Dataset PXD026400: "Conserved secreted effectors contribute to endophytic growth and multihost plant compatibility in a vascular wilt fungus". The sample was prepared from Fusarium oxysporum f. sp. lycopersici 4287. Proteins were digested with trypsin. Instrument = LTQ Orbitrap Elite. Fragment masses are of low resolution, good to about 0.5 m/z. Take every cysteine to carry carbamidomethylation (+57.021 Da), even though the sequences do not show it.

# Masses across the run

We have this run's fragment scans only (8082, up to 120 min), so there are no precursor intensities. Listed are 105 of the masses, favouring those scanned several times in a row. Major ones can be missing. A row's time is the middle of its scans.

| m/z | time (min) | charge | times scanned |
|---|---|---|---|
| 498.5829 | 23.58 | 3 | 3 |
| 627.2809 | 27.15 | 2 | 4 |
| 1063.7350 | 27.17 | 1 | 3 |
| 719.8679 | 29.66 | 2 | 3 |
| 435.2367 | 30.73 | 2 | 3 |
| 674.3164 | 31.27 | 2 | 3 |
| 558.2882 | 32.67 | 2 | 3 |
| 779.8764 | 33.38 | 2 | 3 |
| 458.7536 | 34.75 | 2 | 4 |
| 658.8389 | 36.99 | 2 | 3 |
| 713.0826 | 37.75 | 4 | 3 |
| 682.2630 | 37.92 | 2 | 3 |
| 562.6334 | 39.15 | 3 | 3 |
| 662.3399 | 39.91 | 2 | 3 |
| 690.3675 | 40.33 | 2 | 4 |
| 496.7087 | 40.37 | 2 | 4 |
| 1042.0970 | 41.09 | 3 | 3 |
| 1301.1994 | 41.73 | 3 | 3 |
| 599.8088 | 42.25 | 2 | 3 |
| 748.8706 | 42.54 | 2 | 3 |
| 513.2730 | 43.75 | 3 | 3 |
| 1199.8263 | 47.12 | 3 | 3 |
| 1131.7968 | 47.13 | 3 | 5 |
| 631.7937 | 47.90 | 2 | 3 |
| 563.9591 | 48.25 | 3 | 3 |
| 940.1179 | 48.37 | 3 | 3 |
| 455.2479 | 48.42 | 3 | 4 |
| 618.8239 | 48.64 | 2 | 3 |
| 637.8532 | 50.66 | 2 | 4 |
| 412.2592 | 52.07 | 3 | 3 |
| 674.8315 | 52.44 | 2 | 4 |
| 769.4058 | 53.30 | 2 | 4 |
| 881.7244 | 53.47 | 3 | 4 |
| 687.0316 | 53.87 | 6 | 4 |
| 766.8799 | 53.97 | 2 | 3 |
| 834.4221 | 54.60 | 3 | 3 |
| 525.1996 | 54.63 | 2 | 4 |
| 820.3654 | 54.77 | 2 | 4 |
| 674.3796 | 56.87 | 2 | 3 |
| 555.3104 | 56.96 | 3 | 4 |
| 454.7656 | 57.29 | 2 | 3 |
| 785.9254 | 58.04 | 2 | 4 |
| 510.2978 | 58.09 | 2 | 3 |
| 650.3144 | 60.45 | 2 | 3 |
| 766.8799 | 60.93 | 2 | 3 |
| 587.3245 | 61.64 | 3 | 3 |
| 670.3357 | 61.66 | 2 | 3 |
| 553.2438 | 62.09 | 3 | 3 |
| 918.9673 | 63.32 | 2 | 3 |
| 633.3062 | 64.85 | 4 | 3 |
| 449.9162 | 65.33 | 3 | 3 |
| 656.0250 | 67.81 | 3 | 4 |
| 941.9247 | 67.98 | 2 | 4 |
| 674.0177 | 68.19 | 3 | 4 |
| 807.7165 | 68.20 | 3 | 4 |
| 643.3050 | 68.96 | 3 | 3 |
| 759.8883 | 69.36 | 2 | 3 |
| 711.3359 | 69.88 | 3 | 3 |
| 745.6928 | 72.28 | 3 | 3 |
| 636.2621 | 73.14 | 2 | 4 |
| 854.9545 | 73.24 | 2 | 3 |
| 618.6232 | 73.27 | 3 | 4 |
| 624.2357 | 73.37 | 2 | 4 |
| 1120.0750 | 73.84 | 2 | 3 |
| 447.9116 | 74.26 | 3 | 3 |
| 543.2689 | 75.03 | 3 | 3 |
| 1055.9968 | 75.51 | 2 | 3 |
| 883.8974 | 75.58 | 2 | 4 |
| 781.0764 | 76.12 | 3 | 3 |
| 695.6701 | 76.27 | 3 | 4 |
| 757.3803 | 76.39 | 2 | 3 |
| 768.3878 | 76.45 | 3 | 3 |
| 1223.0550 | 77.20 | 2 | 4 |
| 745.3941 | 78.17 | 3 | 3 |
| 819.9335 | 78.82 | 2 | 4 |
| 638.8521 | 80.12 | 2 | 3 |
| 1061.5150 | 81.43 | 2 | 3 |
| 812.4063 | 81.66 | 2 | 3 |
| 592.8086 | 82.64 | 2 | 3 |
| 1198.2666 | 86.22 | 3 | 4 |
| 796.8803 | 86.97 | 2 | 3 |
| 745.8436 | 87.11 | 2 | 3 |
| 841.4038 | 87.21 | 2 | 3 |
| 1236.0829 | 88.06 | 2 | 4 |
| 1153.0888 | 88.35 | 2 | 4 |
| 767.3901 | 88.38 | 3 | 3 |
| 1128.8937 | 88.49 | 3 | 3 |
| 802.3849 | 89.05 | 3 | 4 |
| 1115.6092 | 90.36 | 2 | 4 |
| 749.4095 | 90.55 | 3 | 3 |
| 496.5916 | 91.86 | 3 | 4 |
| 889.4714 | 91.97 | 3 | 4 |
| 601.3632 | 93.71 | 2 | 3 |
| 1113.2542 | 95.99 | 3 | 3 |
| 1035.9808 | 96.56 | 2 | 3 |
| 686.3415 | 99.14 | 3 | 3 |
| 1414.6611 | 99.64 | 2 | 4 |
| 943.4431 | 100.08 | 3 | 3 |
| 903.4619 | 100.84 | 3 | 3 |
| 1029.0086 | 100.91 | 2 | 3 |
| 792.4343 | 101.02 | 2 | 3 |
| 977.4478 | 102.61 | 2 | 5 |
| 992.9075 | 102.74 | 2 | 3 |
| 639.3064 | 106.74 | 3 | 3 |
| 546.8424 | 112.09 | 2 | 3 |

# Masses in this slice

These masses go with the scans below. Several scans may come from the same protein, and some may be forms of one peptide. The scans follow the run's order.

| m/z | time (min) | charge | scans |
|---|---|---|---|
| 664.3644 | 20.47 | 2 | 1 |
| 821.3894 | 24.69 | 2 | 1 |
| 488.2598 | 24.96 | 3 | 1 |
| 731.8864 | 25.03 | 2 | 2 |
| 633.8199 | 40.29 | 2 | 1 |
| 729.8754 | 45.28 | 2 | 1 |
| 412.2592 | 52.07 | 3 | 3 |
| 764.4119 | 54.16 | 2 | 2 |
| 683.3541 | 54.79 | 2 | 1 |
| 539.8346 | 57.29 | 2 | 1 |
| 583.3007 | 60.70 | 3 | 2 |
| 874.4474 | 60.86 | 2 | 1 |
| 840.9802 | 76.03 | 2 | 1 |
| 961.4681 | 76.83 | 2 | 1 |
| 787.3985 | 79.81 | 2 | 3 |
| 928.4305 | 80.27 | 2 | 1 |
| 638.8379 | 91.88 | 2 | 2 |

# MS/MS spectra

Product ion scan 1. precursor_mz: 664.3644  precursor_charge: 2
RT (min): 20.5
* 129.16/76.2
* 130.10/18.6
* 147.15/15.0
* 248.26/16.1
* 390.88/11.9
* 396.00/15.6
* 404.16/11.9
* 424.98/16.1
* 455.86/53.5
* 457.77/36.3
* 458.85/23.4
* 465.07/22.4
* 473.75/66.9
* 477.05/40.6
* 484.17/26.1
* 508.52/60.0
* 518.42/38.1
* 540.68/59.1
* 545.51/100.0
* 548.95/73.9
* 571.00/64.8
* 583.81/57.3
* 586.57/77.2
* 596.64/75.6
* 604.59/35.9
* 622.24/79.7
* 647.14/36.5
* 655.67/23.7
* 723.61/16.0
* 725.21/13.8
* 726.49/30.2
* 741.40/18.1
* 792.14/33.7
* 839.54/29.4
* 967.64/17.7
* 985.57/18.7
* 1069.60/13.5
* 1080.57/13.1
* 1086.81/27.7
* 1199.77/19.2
Peak assignments: {"129.16": "y1-H2O+", "604.59": "y6+", "839.54": "y8-NH3+", "1086.81": "y10+", "484.17": "b9++ or y9-H2O++", "655.67": "parent-H2O++", "1199.77": "y11+", "985.57": "y9+", "741.40": "y7+", "967.64": "b9+", "248.26": "y2+", "147.15": "y1+", "1069.60": "y10-NH3+", "1080.57": "b10+"}
ID: KLTEDHTAALTK (confidence 99%)
From: Laminin subunit alpha-2 (FOXG_11301, A0A0J9VJJ2)

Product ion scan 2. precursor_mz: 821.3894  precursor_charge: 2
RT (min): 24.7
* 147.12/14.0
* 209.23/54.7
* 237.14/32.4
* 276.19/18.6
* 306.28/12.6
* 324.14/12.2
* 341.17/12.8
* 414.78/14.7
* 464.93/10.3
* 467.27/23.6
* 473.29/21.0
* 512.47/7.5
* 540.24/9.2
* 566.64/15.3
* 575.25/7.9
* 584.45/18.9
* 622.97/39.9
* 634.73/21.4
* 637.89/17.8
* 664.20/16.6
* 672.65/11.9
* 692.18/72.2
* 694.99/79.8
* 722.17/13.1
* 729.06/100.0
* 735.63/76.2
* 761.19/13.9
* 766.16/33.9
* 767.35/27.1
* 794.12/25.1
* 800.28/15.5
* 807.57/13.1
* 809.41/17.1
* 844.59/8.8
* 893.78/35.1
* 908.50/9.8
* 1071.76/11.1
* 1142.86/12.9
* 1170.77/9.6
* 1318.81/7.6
Peak assignments: {"209.23": "a2+", "237.14": "b2+", "147.12": "y1+", "807.57": "y8+ or a8+", "306.28": "b3-H2O+", "324.14": "b3+", "908.50": "y9+", "1318.81": "y13+"}
ID: HVSPAEITSGTDNDAK (confidence 90%)
From: Zinc-regulated transporter 2 (FOXG_05915, A0A0J9UXU0)

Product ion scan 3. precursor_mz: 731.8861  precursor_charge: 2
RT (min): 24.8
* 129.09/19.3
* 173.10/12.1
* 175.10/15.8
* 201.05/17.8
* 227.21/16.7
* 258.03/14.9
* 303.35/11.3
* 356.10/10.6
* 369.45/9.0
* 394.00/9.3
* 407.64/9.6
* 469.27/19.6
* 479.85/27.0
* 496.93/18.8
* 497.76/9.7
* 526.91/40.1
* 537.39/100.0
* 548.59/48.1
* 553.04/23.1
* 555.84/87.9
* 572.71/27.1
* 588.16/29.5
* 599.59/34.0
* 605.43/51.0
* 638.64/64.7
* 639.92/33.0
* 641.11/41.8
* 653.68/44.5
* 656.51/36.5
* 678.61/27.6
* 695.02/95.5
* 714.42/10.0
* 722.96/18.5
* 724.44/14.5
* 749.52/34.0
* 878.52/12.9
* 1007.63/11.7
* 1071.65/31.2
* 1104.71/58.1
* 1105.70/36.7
Peak assignments: {"537.39": "y4+", "1104.71": "y9+", "1105.70": "y9+ isotope", "749.52": "y6+", "553.04": "y9++", "722.96": "parent-H2O++", "201.05": "b2+", "175.10": "y1+", "258.03": "b3+", "878.52": "y7+", "173.10": "a2+", "1007.63": "y8+", "303.35": "y2+", "714.42": "b7+"}
ID: AEGTPEELVPHKR (confidence 99%)
From: Glucose-6-phosphate isomerase (FOXG_07520, A0A0J9WMA0)

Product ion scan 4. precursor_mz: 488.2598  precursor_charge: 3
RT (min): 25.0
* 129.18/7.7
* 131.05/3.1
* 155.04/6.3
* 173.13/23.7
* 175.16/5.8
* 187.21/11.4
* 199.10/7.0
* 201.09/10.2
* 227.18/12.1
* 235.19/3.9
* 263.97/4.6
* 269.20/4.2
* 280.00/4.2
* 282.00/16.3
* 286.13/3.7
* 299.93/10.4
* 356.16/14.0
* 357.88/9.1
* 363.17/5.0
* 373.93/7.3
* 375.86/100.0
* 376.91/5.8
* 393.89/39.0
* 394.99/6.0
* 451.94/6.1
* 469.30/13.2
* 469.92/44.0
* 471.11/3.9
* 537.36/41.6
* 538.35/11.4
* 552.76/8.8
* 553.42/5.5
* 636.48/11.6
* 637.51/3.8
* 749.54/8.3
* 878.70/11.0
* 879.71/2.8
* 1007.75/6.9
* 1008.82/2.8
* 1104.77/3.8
Same neutral mass as scan 3, at another charge and at about the same time. Recurring here: that scan's b2+, y1+, y4+, y6+, y7+, y8+, y9+ and y9++.
Peak assignments: {"537.36": "y4+", "173.13": "a2+", "636.48": "y5+", "538.35": "y4+ isotope", "878.70": "y7+", "201.09": "b2+", "357.88": "b7++", "552.76": "y9++", "749.54": "y6+", "1007.75": "y8+", "175.16": "y1+", "269.20": "y4++", "1104.77": "y9+", "637.51": "y5+ isotope", "879.71": "y7+ isotope", "1008.82": "y8+ isotope"}
ID: AEGTPEELVPHKR (confidence 99%)
From: Glucose-6-phosphate isomerase (FOXG_07520, A0A0J9WMA0)

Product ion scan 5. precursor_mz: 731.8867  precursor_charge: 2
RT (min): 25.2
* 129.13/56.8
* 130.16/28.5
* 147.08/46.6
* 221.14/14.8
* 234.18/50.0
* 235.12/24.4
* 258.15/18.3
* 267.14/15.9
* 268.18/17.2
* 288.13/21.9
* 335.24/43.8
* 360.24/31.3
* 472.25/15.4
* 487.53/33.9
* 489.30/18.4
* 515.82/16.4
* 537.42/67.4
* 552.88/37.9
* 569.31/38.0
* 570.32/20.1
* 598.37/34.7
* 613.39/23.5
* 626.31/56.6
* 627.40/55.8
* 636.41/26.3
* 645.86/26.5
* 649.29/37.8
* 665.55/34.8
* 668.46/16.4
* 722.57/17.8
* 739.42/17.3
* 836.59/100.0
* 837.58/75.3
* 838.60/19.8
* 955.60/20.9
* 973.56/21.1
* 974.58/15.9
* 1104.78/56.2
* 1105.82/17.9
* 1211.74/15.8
Same precursor as scan 3 and at about the same time. Shared peaks include scan 3's b3+, y4+, y9+ and y9++.
Peak assignments: {"537.42": "y4+", "1104.78": "y9+", "552.88": "y9++", "636.41": "y5+", "258.15": "b3+", "1105.82": "y9+ isotope"}
ID: AEGTPEELVPHKR (confidence 90%)
From: Glucose-6-phosphate isomerase (FOXG_07520, A0A0J9WMA0)

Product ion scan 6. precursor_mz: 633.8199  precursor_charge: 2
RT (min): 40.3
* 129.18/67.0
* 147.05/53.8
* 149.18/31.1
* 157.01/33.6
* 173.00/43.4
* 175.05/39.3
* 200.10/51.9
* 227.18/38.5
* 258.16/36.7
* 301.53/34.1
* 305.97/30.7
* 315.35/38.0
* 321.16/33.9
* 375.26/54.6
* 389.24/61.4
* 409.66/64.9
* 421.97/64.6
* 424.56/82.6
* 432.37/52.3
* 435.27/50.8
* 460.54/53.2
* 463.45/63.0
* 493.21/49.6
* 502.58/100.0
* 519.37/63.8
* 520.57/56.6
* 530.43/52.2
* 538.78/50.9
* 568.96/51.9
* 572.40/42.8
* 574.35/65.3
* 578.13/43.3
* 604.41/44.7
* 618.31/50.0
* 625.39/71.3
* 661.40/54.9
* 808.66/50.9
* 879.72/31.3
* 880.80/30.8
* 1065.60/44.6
Peak assignments: {"129.18": "y1-H2O+", "574.35": "y5+", "389.24": "y3+", "661.40": "y6+", "147.05": "y1+", "460.54": "y4+", "808.66": "y7+", "173.00": "b2+", "879.72": "y8+"}
ID: TAQSAFSNALEK (confidence 99%)
From: Laminin subunit alpha-2 (FOXG_11301, A0A0J9VJJ2)

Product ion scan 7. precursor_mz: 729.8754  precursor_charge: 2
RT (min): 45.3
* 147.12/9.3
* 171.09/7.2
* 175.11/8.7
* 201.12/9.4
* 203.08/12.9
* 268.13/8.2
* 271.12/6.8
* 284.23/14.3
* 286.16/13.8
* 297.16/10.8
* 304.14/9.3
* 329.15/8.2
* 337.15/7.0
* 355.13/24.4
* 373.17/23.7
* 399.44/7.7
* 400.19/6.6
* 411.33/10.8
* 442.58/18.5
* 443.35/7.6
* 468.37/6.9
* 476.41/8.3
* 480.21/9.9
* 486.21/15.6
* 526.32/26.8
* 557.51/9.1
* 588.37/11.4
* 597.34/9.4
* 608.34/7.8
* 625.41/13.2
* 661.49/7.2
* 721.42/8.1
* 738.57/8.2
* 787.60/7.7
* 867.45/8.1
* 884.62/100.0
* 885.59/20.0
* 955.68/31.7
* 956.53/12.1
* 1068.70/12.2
Peak assignments: {"884.62": "y8+", "955.68": "y9+", "373.17": "b4-H2O+", "885.59": "y8+ isotope", "486.21": "b5-H2O+", "286.16": "b3-H2O+", "203.08": "b2+", "1068.70": "y10+", "956.53": "y9+ isotope", "588.37": "y5+", "147.12": "y1+", "304.14": "b3+", "175.11": "a2+", "867.45": "y8-NH3+", "787.60": "y7+"}
ID: SDTSLAPAQNDVLK (confidence 99%)
From: Carboxypeptidase (FOXG_07474, A0A0J9V0N1)

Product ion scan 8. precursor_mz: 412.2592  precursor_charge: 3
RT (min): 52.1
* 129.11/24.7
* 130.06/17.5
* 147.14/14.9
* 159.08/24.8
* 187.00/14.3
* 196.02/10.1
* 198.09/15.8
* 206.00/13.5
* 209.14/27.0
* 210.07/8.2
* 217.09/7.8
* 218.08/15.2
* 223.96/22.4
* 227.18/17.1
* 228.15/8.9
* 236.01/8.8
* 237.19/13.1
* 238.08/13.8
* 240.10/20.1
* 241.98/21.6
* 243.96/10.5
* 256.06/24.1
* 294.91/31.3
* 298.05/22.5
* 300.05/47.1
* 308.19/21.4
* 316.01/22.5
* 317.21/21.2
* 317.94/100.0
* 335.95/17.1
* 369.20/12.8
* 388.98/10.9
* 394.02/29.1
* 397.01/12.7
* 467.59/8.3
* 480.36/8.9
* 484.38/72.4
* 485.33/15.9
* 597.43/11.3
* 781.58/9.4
Peak assignments: {"484.38": "b4+", "159.08": "y3++", "256.06": "b2+", "485.33": "b4+ isotope", "218.08": "y2+", "147.14": "y1+", "238.08": "b2-H2O+", "369.20": "b3+", "597.43": "b5+", "781.58": "b7+"}
ID: RVLDLLAHVAK (confidence 99%)
From: Glyceraldehyde 3-phosphate dehydrogenase (FOXG_08006, A0A0J9V3Z2)

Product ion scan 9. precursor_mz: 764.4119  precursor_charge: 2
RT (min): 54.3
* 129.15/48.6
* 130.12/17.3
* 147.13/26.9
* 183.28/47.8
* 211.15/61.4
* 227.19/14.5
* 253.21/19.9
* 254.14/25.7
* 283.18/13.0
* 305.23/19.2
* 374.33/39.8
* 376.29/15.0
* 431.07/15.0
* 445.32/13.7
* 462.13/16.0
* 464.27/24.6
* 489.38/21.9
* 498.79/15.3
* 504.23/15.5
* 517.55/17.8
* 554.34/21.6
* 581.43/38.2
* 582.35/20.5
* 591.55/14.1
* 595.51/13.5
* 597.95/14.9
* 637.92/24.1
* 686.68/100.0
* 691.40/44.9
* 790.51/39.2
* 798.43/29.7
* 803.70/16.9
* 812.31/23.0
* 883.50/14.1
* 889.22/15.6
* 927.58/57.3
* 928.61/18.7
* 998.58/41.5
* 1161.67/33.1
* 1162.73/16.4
Peak assignments: {"686.68": "y13++", "927.58": "y9+", "129.15": "a2+", "691.40": "y7+", "998.58": "y10+", "790.51": "y8+", "581.43": "y11++", "1161.67": "y11+", "147.13": "y1+", "254.14": "b3+", "464.27": "y9++", "637.92": "y12++", "489.38": "y5+", "305.23": "y3+", "928.61": "y9+ isotope", "1162.73": "y11+ isotope", "376.29": "y4+"}
ID: GVPLYAHVSDLAGTK (confidence 99%)
From: Enolase (FOXG_00035, A0A0J9WFM4)

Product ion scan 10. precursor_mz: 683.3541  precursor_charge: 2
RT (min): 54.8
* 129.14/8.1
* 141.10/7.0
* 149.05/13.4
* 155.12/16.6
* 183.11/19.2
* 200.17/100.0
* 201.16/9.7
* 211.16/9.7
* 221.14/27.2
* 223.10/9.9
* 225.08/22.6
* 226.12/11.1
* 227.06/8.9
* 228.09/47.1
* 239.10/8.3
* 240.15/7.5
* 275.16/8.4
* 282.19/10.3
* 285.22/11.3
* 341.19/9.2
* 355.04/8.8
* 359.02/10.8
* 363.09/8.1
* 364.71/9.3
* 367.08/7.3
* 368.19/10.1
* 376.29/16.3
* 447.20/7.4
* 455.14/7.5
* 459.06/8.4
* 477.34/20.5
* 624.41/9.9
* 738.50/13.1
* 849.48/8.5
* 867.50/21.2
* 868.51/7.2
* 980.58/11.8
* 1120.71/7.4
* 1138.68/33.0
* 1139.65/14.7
Peak assignments: {"200.17": "a2+", "228.09": "b2+", "1138.68": "y10+", "867.50": "y7+", "477.34": "y4+", "376.29": "y3+", "1139.65": "y10+ isotope", "738.50": "y6+", "980.58": "y8+", "285.22": "b3+", "368.19": "b4-H2O+", "624.41": "y5+", "211.16": "b2-NH3+", "849.48": "y7-H2O+", "275.16": "y2+", "129.14": "y1-H2O+", "1120.71": "y10-H2O+", "868.51": "y7+ isotope"}
ID: NLGTIENFTTQK (confidence 99%)
From: Carboxypeptidase (FOXG_07474, A0A0J9V0N1)

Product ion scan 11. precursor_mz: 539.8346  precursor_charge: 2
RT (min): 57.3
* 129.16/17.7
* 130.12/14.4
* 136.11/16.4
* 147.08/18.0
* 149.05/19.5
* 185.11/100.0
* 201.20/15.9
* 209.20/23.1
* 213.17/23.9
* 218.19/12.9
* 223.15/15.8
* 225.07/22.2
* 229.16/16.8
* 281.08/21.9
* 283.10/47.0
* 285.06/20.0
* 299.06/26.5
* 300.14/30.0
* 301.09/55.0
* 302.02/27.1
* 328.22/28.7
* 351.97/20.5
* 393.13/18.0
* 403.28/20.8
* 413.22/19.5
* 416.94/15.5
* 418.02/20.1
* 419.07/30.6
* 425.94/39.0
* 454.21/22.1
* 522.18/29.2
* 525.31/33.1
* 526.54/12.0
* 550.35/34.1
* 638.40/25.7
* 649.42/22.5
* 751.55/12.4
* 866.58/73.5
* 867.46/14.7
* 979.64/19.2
Relative to scan 8, this peptide measures about 156.10 Da lighter. Recurring here: that scan's y1+ and y2+. Moved by the same mass: scan 8's b3+ to 213.17 (b2+ here), b4+ to 328.22 (b3+ here).
Peak assignments: {"185.11": "a2+", "866.58": "y8+", "525.31": "y5+", "300.14": "a3+ or y3-NH3+", "328.22": "b3+", "638.40": "y6+", "213.17": "b2+", "454.21": "y4+", "413.22": "a4+", "979.64": "y9+", "147.08": "y1+", "129.16": "y1-H2O+", "201.20": "y2-NH3+", "867.46": "y8+ isotope", "218.19": "y2+", "751.55": "y7+"}
ID: VLDLLAHVAK (confidence 99%)
From: Glyceraldehyde 3-phosphate dehydrogenase (FOXG_08006, A0A0J9V3Z2)

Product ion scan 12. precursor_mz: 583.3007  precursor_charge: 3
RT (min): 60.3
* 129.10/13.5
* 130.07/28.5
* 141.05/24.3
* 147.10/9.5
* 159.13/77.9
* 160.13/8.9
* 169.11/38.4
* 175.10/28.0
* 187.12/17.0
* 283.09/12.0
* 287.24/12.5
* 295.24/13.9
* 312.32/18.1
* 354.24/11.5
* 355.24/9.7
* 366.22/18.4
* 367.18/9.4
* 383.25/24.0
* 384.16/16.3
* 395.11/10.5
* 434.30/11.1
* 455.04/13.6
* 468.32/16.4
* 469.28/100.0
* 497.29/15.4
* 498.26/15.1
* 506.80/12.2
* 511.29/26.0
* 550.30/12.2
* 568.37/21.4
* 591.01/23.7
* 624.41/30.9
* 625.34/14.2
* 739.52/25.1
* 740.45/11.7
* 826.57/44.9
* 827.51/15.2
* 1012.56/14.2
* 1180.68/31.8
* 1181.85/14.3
Peak assignments: {"159.13": "imm W", "826.57": "y7+", "169.11": "b2+", "1180.68": "y10+", "624.41": "y5+", "175.10": "y1+", "511.29": "y4+", "739.52": "y6+", "383.25": "y3+", "591.01": "y10++", "568.37": "b6+", "366.22": "y3-NH3+", "312.32": "y2+", "827.51": "y7+ isotope", "1181.85": "y10+ isotope", "625.34": "y5+ isotope", "1012.56": "y8+", "295.24": "y2-NH3+", "506.80": "y8++", "550.30": "b6-H2O+", "740.45": "y6+ isotope", "354.24": "b4+"}
ID: APANTLPAWSDLQAHR (confidence 99%)
From: Glucose-6-phosphate isomerase (FOXG_07520, A0A0J9WMA0)

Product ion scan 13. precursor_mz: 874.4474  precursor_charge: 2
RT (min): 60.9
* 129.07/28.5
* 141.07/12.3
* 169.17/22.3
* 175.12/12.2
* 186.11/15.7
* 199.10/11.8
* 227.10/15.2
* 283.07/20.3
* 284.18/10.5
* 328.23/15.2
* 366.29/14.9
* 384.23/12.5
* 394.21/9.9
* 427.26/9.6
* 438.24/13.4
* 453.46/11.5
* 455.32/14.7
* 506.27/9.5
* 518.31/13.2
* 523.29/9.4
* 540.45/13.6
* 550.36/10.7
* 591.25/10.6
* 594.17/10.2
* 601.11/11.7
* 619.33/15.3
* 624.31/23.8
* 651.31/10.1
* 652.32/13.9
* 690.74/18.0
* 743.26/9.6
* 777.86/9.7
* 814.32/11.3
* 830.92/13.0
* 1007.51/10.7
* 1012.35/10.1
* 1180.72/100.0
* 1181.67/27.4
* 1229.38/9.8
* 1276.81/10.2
Same neutral mass as scan 12, at another charge. Recurring here: scan 12's b2+, y1+, y5+, y8+ and y10+.
Peak assignments: {"1180.72": "y10+", "1181.67": "y10+ isotope", "624.31": "y5+", "169.17": "b2+", "366.29": "y3-NH3+", "455.32": "b5+", "540.45": "a6+", "438.24": "b5-NH3+", "141.07": "a2+", "175.12": "y1+", "550.36": "b6-H2O+", "1012.35": "y8+", "427.26": "a5+"}
ID: APANTLPAWSDLQAHR (confidence 90%)
From: Glucose-6-phosphate isomerase (FOXG_07520, A0A0J9WMA0)

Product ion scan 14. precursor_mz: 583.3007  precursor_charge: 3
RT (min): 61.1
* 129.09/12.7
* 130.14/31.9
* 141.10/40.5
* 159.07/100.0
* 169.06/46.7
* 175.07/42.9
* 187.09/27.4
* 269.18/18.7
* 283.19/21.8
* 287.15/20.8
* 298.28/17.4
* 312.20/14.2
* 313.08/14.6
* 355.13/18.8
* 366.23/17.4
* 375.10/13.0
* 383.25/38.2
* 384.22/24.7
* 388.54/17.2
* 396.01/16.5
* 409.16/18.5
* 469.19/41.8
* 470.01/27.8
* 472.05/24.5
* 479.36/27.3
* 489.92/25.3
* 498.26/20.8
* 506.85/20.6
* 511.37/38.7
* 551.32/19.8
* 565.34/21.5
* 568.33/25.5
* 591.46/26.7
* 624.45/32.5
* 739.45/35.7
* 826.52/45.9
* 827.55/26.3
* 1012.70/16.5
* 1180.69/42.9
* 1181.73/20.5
The same precursor as scan 12. Shared peaks include scan 12's y3+, y4+, y5+, y6+, y7+, y8+, y8++ and y10+.
Peak assignments: {"159.07": "imm W", "169.06": "b2+", "826.52": "y7+", "175.07": "y1+", "1180.69": "y10+", "141.10": "a2+", "511.37": "y4+", "383.25": "y3+", "739.45": "y6+", "624.45": "y5+", "827.55": "y7+ isotope", "568.33": "b6+", "506.85": "y8++", "1181.73": "y10+ isotope", "551.32": "b6-NH3+", "366.23": "y3-NH3+", "1012.70": "y8+", "312.20": "y2+"}
ID: APANTLPAWSDLQAHR (confidence 99%)
From: Glucose-6-phosphate isomerase (FOXG_07520, A0A0J9WMA0)

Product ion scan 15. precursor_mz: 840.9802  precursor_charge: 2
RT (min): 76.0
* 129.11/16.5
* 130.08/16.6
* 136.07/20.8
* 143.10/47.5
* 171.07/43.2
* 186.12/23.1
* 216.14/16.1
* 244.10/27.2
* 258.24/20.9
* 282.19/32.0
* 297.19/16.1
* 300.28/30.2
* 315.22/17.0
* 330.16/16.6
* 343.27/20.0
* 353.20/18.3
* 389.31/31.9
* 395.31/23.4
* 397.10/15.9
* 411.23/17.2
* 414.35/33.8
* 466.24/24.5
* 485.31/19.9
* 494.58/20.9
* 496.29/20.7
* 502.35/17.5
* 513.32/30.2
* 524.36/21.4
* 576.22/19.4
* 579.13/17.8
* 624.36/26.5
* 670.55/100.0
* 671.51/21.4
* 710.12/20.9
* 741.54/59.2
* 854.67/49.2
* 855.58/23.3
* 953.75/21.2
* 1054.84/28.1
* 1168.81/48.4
Peak assignments: {"670.55": "y6+", "741.54": "y7+", "854.67": "y8+", "1168.81": "y11+", "143.10": "a2+", "171.07": "b2+", "414.35": "b4+", "282.19": "b3-H2O+", "389.31": "y3+", "513.32": "b5+", "300.28": "b3+", "1054.84": "y10+", "855.58": "y8+ isotope", "671.51": "y6+ isotope", "953.75": "y9+", "258.24": "y2-H2O+", "496.29": "b5-NH3+", "485.31": "a5+", "502.35": "y4+"}
ID: AVENVNTVIAPALIEK (confidence 99%)
From: Enolase (FOXG_00035, A0A0J9WFM4)

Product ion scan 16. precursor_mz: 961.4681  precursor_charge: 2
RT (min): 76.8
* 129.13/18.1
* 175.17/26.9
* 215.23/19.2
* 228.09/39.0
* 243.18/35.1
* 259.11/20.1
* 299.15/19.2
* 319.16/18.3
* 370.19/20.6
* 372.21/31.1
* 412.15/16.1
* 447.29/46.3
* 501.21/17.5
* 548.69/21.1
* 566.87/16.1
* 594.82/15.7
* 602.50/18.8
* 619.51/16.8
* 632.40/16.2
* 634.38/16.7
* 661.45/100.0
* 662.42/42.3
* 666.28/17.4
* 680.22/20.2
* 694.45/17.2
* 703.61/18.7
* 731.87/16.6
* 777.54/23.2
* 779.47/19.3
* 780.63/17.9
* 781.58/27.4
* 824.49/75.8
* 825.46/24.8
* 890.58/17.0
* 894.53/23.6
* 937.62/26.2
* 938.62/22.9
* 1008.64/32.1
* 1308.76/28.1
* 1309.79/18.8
Peak assignments: {"661.45": "y6+", "824.49": "y7+", "662.42": "y6+ isotope", "243.18": "b2+", "1008.64": "y9+", "372.21": "b3+", "1308.76": "y12+", "175.17": "y1+", "937.62": "y8+", "825.46": "y7+ isotope", "215.23": "a2+", "1309.79": "y12+ isotope", "501.21": "b4+"}
ID: IEEELGDQAIYPGANFR (confidence 99%)
From: Enolase (FOXG_00035, A0A0J9WFM4)

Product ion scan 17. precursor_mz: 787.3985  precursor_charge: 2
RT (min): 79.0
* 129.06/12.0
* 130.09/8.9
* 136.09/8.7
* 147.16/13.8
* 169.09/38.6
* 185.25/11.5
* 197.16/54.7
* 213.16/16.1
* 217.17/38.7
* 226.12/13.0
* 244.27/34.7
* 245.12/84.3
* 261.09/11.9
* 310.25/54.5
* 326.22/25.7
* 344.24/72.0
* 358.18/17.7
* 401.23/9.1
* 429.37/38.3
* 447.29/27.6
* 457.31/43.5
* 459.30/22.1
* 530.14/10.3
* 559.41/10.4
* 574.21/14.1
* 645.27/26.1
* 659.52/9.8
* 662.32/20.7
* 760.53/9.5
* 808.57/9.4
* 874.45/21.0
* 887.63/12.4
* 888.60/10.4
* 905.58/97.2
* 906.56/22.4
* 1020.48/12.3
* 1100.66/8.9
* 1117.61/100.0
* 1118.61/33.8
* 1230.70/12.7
Peak assignments: {"1117.61": "y10+", "905.58": "y8+", "245.12": "b2+", "344.24": "b3+", "457.31": "b4+", "217.17": "a2+", "429.37": "a4+", "244.27": "y2+", "1118.61": "y10+ isotope", "645.27": "y6+", "326.22": "b3-H2O+", "906.56": "y8+ isotope", "459.30": "y4+", "358.18": "y3+", "574.21": "y5+", "147.16": "y1+", "226.12": "y2-H2O+", "1230.70": "y11+", "1020.48": "y9+", "129.06": "y1-H2O+", "559.41": "y10++", "808.57": "y7+", "1100.66": "y10-NH3+", "136.09": "imm Y"}
ID: FPVLPDPYADTNPK (confidence 99%)
From: Carboxypeptidase (FOXG_07474, A0A0J9V0N1)

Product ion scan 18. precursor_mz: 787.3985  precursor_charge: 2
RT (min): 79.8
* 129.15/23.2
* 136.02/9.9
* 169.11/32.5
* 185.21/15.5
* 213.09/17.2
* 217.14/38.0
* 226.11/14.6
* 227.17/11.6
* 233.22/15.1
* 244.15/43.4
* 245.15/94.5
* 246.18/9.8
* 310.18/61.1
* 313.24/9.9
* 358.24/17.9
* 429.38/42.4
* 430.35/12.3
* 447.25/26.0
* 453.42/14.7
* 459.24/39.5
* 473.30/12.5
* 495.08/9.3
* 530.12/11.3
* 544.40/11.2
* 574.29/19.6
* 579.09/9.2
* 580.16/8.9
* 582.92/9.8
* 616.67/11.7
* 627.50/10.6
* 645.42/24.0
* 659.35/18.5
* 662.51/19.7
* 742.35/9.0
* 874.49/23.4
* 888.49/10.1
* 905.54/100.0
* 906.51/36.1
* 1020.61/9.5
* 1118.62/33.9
The same precursor as scan 17. The peaks in common include scan 17's b2+, y2+, y3+, y4+, y5+, y6+, y8+ and y9+.
Peak assignments: {"905.54": "y8+", "245.15": "b2+", "244.15": "y2+", "429.38": "a4+", "459.24": "y4+", "217.14": "a2+", "906.51": "y8+ isotope", "645.42": "y6+", "129.15": "y1-H2O+", "574.29": "y5+", "358.24": "y3+", "453.42": "y8++", "226.11": "y2-H2O+", "888.49": "y8-NH3+", "136.02": "imm Y", "1020.61": "y9+"}
ID: FPVLPDPYADTNPK (confidence 99%)
From: Carboxypeptidase (FOXG_07474, A0A0J9V0N1)

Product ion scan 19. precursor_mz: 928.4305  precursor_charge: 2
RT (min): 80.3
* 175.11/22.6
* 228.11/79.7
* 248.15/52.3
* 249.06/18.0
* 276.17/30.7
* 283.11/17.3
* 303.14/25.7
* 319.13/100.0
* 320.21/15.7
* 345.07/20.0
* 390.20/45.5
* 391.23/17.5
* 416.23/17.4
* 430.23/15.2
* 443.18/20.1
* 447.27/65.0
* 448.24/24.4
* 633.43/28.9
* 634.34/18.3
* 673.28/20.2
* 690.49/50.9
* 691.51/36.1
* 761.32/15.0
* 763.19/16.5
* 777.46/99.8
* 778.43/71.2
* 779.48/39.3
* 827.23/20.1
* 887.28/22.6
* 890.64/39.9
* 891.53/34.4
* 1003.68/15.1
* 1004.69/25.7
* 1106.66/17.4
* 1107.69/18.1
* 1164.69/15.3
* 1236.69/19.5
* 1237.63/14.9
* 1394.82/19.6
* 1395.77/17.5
Peak assignments: none made
ID: unknown

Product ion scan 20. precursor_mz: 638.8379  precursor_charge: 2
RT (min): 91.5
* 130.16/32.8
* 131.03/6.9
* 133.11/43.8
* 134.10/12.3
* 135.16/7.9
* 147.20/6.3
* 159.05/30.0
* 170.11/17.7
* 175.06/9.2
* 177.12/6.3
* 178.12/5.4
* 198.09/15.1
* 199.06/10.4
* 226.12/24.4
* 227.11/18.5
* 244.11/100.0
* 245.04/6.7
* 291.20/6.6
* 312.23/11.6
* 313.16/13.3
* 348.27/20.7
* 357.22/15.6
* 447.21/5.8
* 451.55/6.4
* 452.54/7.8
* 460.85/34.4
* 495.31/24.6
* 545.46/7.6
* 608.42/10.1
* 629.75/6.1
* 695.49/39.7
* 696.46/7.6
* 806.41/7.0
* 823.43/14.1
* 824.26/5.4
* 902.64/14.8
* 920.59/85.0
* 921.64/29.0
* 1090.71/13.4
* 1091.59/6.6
Peak assignments: {"244.11": "b2+", "920.59": "y9+", "695.49": "y7+", "460.85": "y9++", "130.16": "y1-NH3+", "921.64": "y9+ isotope", "495.31": "y5+", "226.12": "b2-H2O+", "348.27": "y4+", "357.22": "b3+", "823.43": "y8+", "1090.71": "y11+", "608.42": "y6+", "696.46": "y7+ isotope", "806.41": "y8-NH3+", "1091.59": "y11+ isotope", "291.20": "y3+", "147.20": "y1+", "824.26": "y8+ isotope"}
ID: WGLPQSLFGGSK (confidence 99%)
From: Mixed-linked glucanase MLG1 (FOXG_08301, A0A0J9WNA2)

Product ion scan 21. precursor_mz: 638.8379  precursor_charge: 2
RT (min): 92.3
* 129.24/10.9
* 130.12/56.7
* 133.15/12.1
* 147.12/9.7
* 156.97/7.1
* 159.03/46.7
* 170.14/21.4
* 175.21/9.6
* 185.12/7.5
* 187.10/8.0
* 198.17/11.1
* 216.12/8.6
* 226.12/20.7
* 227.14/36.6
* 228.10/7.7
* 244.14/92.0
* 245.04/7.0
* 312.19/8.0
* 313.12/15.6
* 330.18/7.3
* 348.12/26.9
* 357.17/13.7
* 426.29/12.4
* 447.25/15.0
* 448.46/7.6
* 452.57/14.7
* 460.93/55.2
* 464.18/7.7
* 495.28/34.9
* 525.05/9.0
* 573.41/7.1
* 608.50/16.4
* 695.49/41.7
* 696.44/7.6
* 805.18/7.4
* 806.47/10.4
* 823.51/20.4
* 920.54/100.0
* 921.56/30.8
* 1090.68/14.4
Same precursor as scan 20. Recurring here: scan 20's y1+, y5+, y6+, y7+, y8+, y9+, y9++ and y11+.
Peak assignments: {"920.54": "y9+", "244.14": "b2+", "130.12": "y1-NH3+", "460.93": "y9++", "695.49": "y7+", "495.28": "y5+", "921.56": "y9+ isotope", "348.12": "y4+ or y7++", "226.12": "b2-H2O+", "823.51": "y8+", "608.50": "y6+", "1090.68": "y11+", "357.17": "b3+", "426.29": "a4+", "129.24": "y1-H2O+", "806.47": "y8-NH3+", "147.12": "y1+", "216.12": "a2+", "696.44": "y7+ isotope", "330.18": "y4-H2O+"}
ID: WGLPQSLFGGSK (confidence 99%)
From: Mixed-linked glucanase MLG1 (FOXG_08301, A0A0J9WNA2)

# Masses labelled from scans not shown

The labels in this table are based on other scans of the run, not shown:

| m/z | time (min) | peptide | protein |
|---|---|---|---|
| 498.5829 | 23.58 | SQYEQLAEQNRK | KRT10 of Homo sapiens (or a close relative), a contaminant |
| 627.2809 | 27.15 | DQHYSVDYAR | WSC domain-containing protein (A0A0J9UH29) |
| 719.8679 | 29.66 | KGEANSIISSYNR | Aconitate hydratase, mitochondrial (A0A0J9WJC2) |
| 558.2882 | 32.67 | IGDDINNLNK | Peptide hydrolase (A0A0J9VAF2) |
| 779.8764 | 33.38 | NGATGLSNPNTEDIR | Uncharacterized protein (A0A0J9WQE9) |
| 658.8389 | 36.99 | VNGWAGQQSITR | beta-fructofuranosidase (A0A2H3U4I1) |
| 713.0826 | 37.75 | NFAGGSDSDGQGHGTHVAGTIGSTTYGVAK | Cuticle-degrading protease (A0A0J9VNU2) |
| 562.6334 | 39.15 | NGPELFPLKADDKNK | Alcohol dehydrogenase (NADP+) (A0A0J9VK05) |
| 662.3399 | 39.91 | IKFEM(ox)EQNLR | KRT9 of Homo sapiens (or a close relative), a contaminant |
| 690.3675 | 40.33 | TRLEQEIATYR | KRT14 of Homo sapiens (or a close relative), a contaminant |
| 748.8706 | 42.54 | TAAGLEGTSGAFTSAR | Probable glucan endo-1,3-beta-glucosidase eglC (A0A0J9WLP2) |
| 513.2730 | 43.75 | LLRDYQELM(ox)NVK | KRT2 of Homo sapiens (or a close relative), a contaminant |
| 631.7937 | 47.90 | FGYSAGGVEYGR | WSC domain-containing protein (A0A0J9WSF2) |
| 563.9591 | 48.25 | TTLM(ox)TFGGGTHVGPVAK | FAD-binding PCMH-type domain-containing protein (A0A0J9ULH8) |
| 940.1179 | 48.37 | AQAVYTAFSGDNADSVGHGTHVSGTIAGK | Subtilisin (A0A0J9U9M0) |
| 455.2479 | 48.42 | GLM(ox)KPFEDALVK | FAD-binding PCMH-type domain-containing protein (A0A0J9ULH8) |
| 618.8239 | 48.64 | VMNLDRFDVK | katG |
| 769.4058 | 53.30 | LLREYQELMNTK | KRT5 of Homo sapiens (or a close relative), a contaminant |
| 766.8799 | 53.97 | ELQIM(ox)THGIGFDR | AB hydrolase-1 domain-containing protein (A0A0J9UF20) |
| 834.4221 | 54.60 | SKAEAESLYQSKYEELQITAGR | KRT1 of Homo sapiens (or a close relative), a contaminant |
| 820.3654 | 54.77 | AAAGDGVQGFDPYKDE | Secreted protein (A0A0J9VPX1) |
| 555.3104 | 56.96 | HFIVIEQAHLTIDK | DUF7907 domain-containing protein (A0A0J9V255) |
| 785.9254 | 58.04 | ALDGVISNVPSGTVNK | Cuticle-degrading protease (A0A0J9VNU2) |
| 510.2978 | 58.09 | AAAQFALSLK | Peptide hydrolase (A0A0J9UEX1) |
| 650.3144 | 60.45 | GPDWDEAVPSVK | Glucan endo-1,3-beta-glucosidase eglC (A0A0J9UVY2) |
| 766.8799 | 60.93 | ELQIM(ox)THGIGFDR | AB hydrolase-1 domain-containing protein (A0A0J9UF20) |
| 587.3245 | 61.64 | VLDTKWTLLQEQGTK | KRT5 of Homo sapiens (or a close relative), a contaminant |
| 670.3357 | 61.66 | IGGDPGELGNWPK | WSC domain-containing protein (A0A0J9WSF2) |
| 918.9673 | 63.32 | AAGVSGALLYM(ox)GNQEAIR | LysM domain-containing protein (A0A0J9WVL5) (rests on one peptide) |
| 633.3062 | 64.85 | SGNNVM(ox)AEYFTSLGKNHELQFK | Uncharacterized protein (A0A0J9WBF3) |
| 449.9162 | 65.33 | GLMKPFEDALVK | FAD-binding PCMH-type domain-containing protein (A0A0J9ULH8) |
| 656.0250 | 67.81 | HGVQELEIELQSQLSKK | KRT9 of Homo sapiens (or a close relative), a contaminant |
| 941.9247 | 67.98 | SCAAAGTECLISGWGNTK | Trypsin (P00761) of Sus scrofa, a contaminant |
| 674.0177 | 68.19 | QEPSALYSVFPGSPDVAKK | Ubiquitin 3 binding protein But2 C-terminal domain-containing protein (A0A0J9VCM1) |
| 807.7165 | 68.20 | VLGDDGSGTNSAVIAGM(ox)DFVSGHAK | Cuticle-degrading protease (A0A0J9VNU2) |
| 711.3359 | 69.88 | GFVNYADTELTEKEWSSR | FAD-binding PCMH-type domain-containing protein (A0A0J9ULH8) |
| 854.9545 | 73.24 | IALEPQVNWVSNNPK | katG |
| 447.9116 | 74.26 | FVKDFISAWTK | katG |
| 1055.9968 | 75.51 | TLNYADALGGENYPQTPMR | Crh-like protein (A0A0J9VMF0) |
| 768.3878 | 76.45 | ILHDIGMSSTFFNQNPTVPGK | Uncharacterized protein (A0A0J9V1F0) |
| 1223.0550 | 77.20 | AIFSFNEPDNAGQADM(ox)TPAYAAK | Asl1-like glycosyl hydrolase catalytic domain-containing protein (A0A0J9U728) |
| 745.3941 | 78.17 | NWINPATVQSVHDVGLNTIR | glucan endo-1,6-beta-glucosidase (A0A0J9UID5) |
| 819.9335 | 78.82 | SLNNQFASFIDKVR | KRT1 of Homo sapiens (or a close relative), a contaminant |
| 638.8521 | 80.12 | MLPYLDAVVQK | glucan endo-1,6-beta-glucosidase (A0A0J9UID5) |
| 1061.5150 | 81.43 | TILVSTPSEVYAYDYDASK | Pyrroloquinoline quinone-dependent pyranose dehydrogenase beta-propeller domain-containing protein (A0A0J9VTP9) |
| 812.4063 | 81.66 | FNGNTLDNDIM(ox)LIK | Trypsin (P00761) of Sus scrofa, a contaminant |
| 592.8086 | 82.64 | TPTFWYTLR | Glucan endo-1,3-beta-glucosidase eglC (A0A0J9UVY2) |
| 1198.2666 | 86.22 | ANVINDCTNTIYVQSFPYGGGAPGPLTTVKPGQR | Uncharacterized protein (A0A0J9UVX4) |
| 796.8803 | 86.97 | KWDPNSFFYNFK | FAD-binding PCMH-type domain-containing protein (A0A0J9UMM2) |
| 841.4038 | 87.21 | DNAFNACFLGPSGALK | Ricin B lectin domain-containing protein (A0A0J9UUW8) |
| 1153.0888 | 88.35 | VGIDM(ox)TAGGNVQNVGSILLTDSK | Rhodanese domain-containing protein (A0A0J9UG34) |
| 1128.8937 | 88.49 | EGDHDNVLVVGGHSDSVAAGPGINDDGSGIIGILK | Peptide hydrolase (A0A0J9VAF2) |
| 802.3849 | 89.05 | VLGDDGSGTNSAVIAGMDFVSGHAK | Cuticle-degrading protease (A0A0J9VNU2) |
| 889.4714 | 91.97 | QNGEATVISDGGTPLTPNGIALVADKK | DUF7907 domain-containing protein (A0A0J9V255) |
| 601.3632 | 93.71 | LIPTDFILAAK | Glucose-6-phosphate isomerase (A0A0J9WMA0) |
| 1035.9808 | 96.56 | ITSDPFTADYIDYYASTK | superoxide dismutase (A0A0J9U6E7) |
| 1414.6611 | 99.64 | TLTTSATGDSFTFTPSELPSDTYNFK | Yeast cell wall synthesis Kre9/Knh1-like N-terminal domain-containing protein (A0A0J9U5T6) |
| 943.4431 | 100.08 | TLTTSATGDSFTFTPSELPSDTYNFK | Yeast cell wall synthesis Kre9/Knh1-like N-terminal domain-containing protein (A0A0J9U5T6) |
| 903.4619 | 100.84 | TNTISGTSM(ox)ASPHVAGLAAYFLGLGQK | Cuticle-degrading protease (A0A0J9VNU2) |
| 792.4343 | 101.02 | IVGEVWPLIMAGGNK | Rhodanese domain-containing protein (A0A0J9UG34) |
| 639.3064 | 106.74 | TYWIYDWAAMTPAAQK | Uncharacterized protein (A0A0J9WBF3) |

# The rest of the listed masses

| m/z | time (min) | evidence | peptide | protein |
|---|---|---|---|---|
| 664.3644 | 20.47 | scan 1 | KLTEDHTAALTK | Laminin subunit alpha-2 (A0A0J9VJJ2) |
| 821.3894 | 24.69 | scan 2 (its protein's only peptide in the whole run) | HVSPAEITSGTDNDAK | Zinc-regulated transporter 2 (A0A0J9UXU0) (rests on one peptide) |
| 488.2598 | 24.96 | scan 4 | AEGTPEELVPHKR | Glucose-6-phosphate isomerase (A0A0J9WMA0) |
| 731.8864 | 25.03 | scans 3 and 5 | AEGTPEELVPHKR | Glucose-6-phosphate isomerase (A0A0J9WMA0) |
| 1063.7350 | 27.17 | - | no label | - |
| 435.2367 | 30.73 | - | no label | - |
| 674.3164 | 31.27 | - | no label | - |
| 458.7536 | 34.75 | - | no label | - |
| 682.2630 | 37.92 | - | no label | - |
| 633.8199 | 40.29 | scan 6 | TAQSAFSNALEK | Laminin subunit alpha-2 (A0A0J9VJJ2) |
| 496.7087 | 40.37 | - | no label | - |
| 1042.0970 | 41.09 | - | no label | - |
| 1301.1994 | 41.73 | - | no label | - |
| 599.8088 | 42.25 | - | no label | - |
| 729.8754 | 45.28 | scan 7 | SDTSLAPAQNDVLK | Carboxypeptidase (A0A0J9V0N1) |
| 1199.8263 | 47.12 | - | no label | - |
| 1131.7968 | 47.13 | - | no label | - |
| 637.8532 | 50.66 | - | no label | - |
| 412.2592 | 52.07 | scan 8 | RVLDLLAHVAK | Glyceraldehyde 3-phosphate dehydrogenase (A0A0J9V3Z2) |
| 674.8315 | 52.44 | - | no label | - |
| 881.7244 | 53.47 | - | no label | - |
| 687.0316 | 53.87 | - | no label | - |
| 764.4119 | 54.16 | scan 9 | GVPLYAHVSDLAGTK | Enolase (A0A0J9WFM4) |
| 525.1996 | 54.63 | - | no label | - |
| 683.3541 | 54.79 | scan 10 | NLGTIENFTTQK | Carboxypeptidase (A0A0J9V0N1) |
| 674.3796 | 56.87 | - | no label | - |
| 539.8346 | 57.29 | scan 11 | VLDLLAHVAK | Glyceraldehyde 3-phosphate dehydrogenase (A0A0J9V3Z2) |
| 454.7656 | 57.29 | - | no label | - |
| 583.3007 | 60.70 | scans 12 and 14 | APANTLPAWSDLQAHR | Glucose-6-phosphate isomerase (A0A0J9WMA0) |
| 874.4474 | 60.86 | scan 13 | APANTLPAWSDLQAHR | Glucose-6-phosphate isomerase (A0A0J9WMA0) |
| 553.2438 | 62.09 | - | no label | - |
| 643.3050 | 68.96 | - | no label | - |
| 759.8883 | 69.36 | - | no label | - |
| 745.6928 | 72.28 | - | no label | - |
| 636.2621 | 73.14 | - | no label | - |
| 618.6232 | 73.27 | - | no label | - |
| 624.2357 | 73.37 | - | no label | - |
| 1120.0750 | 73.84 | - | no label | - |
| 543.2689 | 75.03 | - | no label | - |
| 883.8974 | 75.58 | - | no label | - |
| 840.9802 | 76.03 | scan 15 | AVENVNTVIAPALIEK | Enolase (A0A0J9WFM4) |
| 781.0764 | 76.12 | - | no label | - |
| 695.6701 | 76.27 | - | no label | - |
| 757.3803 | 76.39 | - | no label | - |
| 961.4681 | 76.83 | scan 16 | IEEELGDQAIYPGANFR | Enolase (A0A0J9WFM4) |
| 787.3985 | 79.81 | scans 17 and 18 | FPVLPDPYADTNPK | Carboxypeptidase (A0A0J9V0N1) |
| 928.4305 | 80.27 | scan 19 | no label | - |
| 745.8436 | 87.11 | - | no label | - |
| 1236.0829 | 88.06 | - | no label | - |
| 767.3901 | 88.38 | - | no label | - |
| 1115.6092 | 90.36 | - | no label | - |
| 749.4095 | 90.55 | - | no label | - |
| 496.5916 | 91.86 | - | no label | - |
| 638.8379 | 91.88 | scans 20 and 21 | WGLPQSLFGGSK | Mixed-linked glucanase MLG1 (A0A0J9WNA2) |
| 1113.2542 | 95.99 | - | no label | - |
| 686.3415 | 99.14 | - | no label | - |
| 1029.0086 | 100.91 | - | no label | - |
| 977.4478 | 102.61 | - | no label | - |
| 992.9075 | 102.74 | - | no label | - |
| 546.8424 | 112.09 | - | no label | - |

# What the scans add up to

- Scans 1 and 6: 2 peptides of Laminin subunit alpha-2 (FOXG_11301, A0A0J9VJJ2). These scans cover residues 399-410 and 723-734 of its 772 residues.
- Scans 3, 4, 5, 12, 13 and 14: 2 peptides of Glucose-6-phosphate isomerase (FOXG_07520, A0A0J9WMA0). These scans cover residues 2-17 and 452-464 of its 552 residues.
- Scans 7, 10, 17 and 18: 3 peptides of Carboxypeptidase (FOXG_07474, A0A0J9V0N1). These scans cover residues 307-320, 411-424 and 534-545 of its 574 residues.
- Scans 8 and 11: 2 peptides of Glyceraldehyde 3-phosphate dehydrogenase (FOXG_08006, A0A0J9V3Z2). These scans cover residues 194-204 of its 209 residues.
- Scans 9, 15 and 16: 3 peptides of Enolase (FOXG_00035, A0A0J9WFM4). These scans cover residues 65-80, 127-141 and 417-433 of its 438 residues.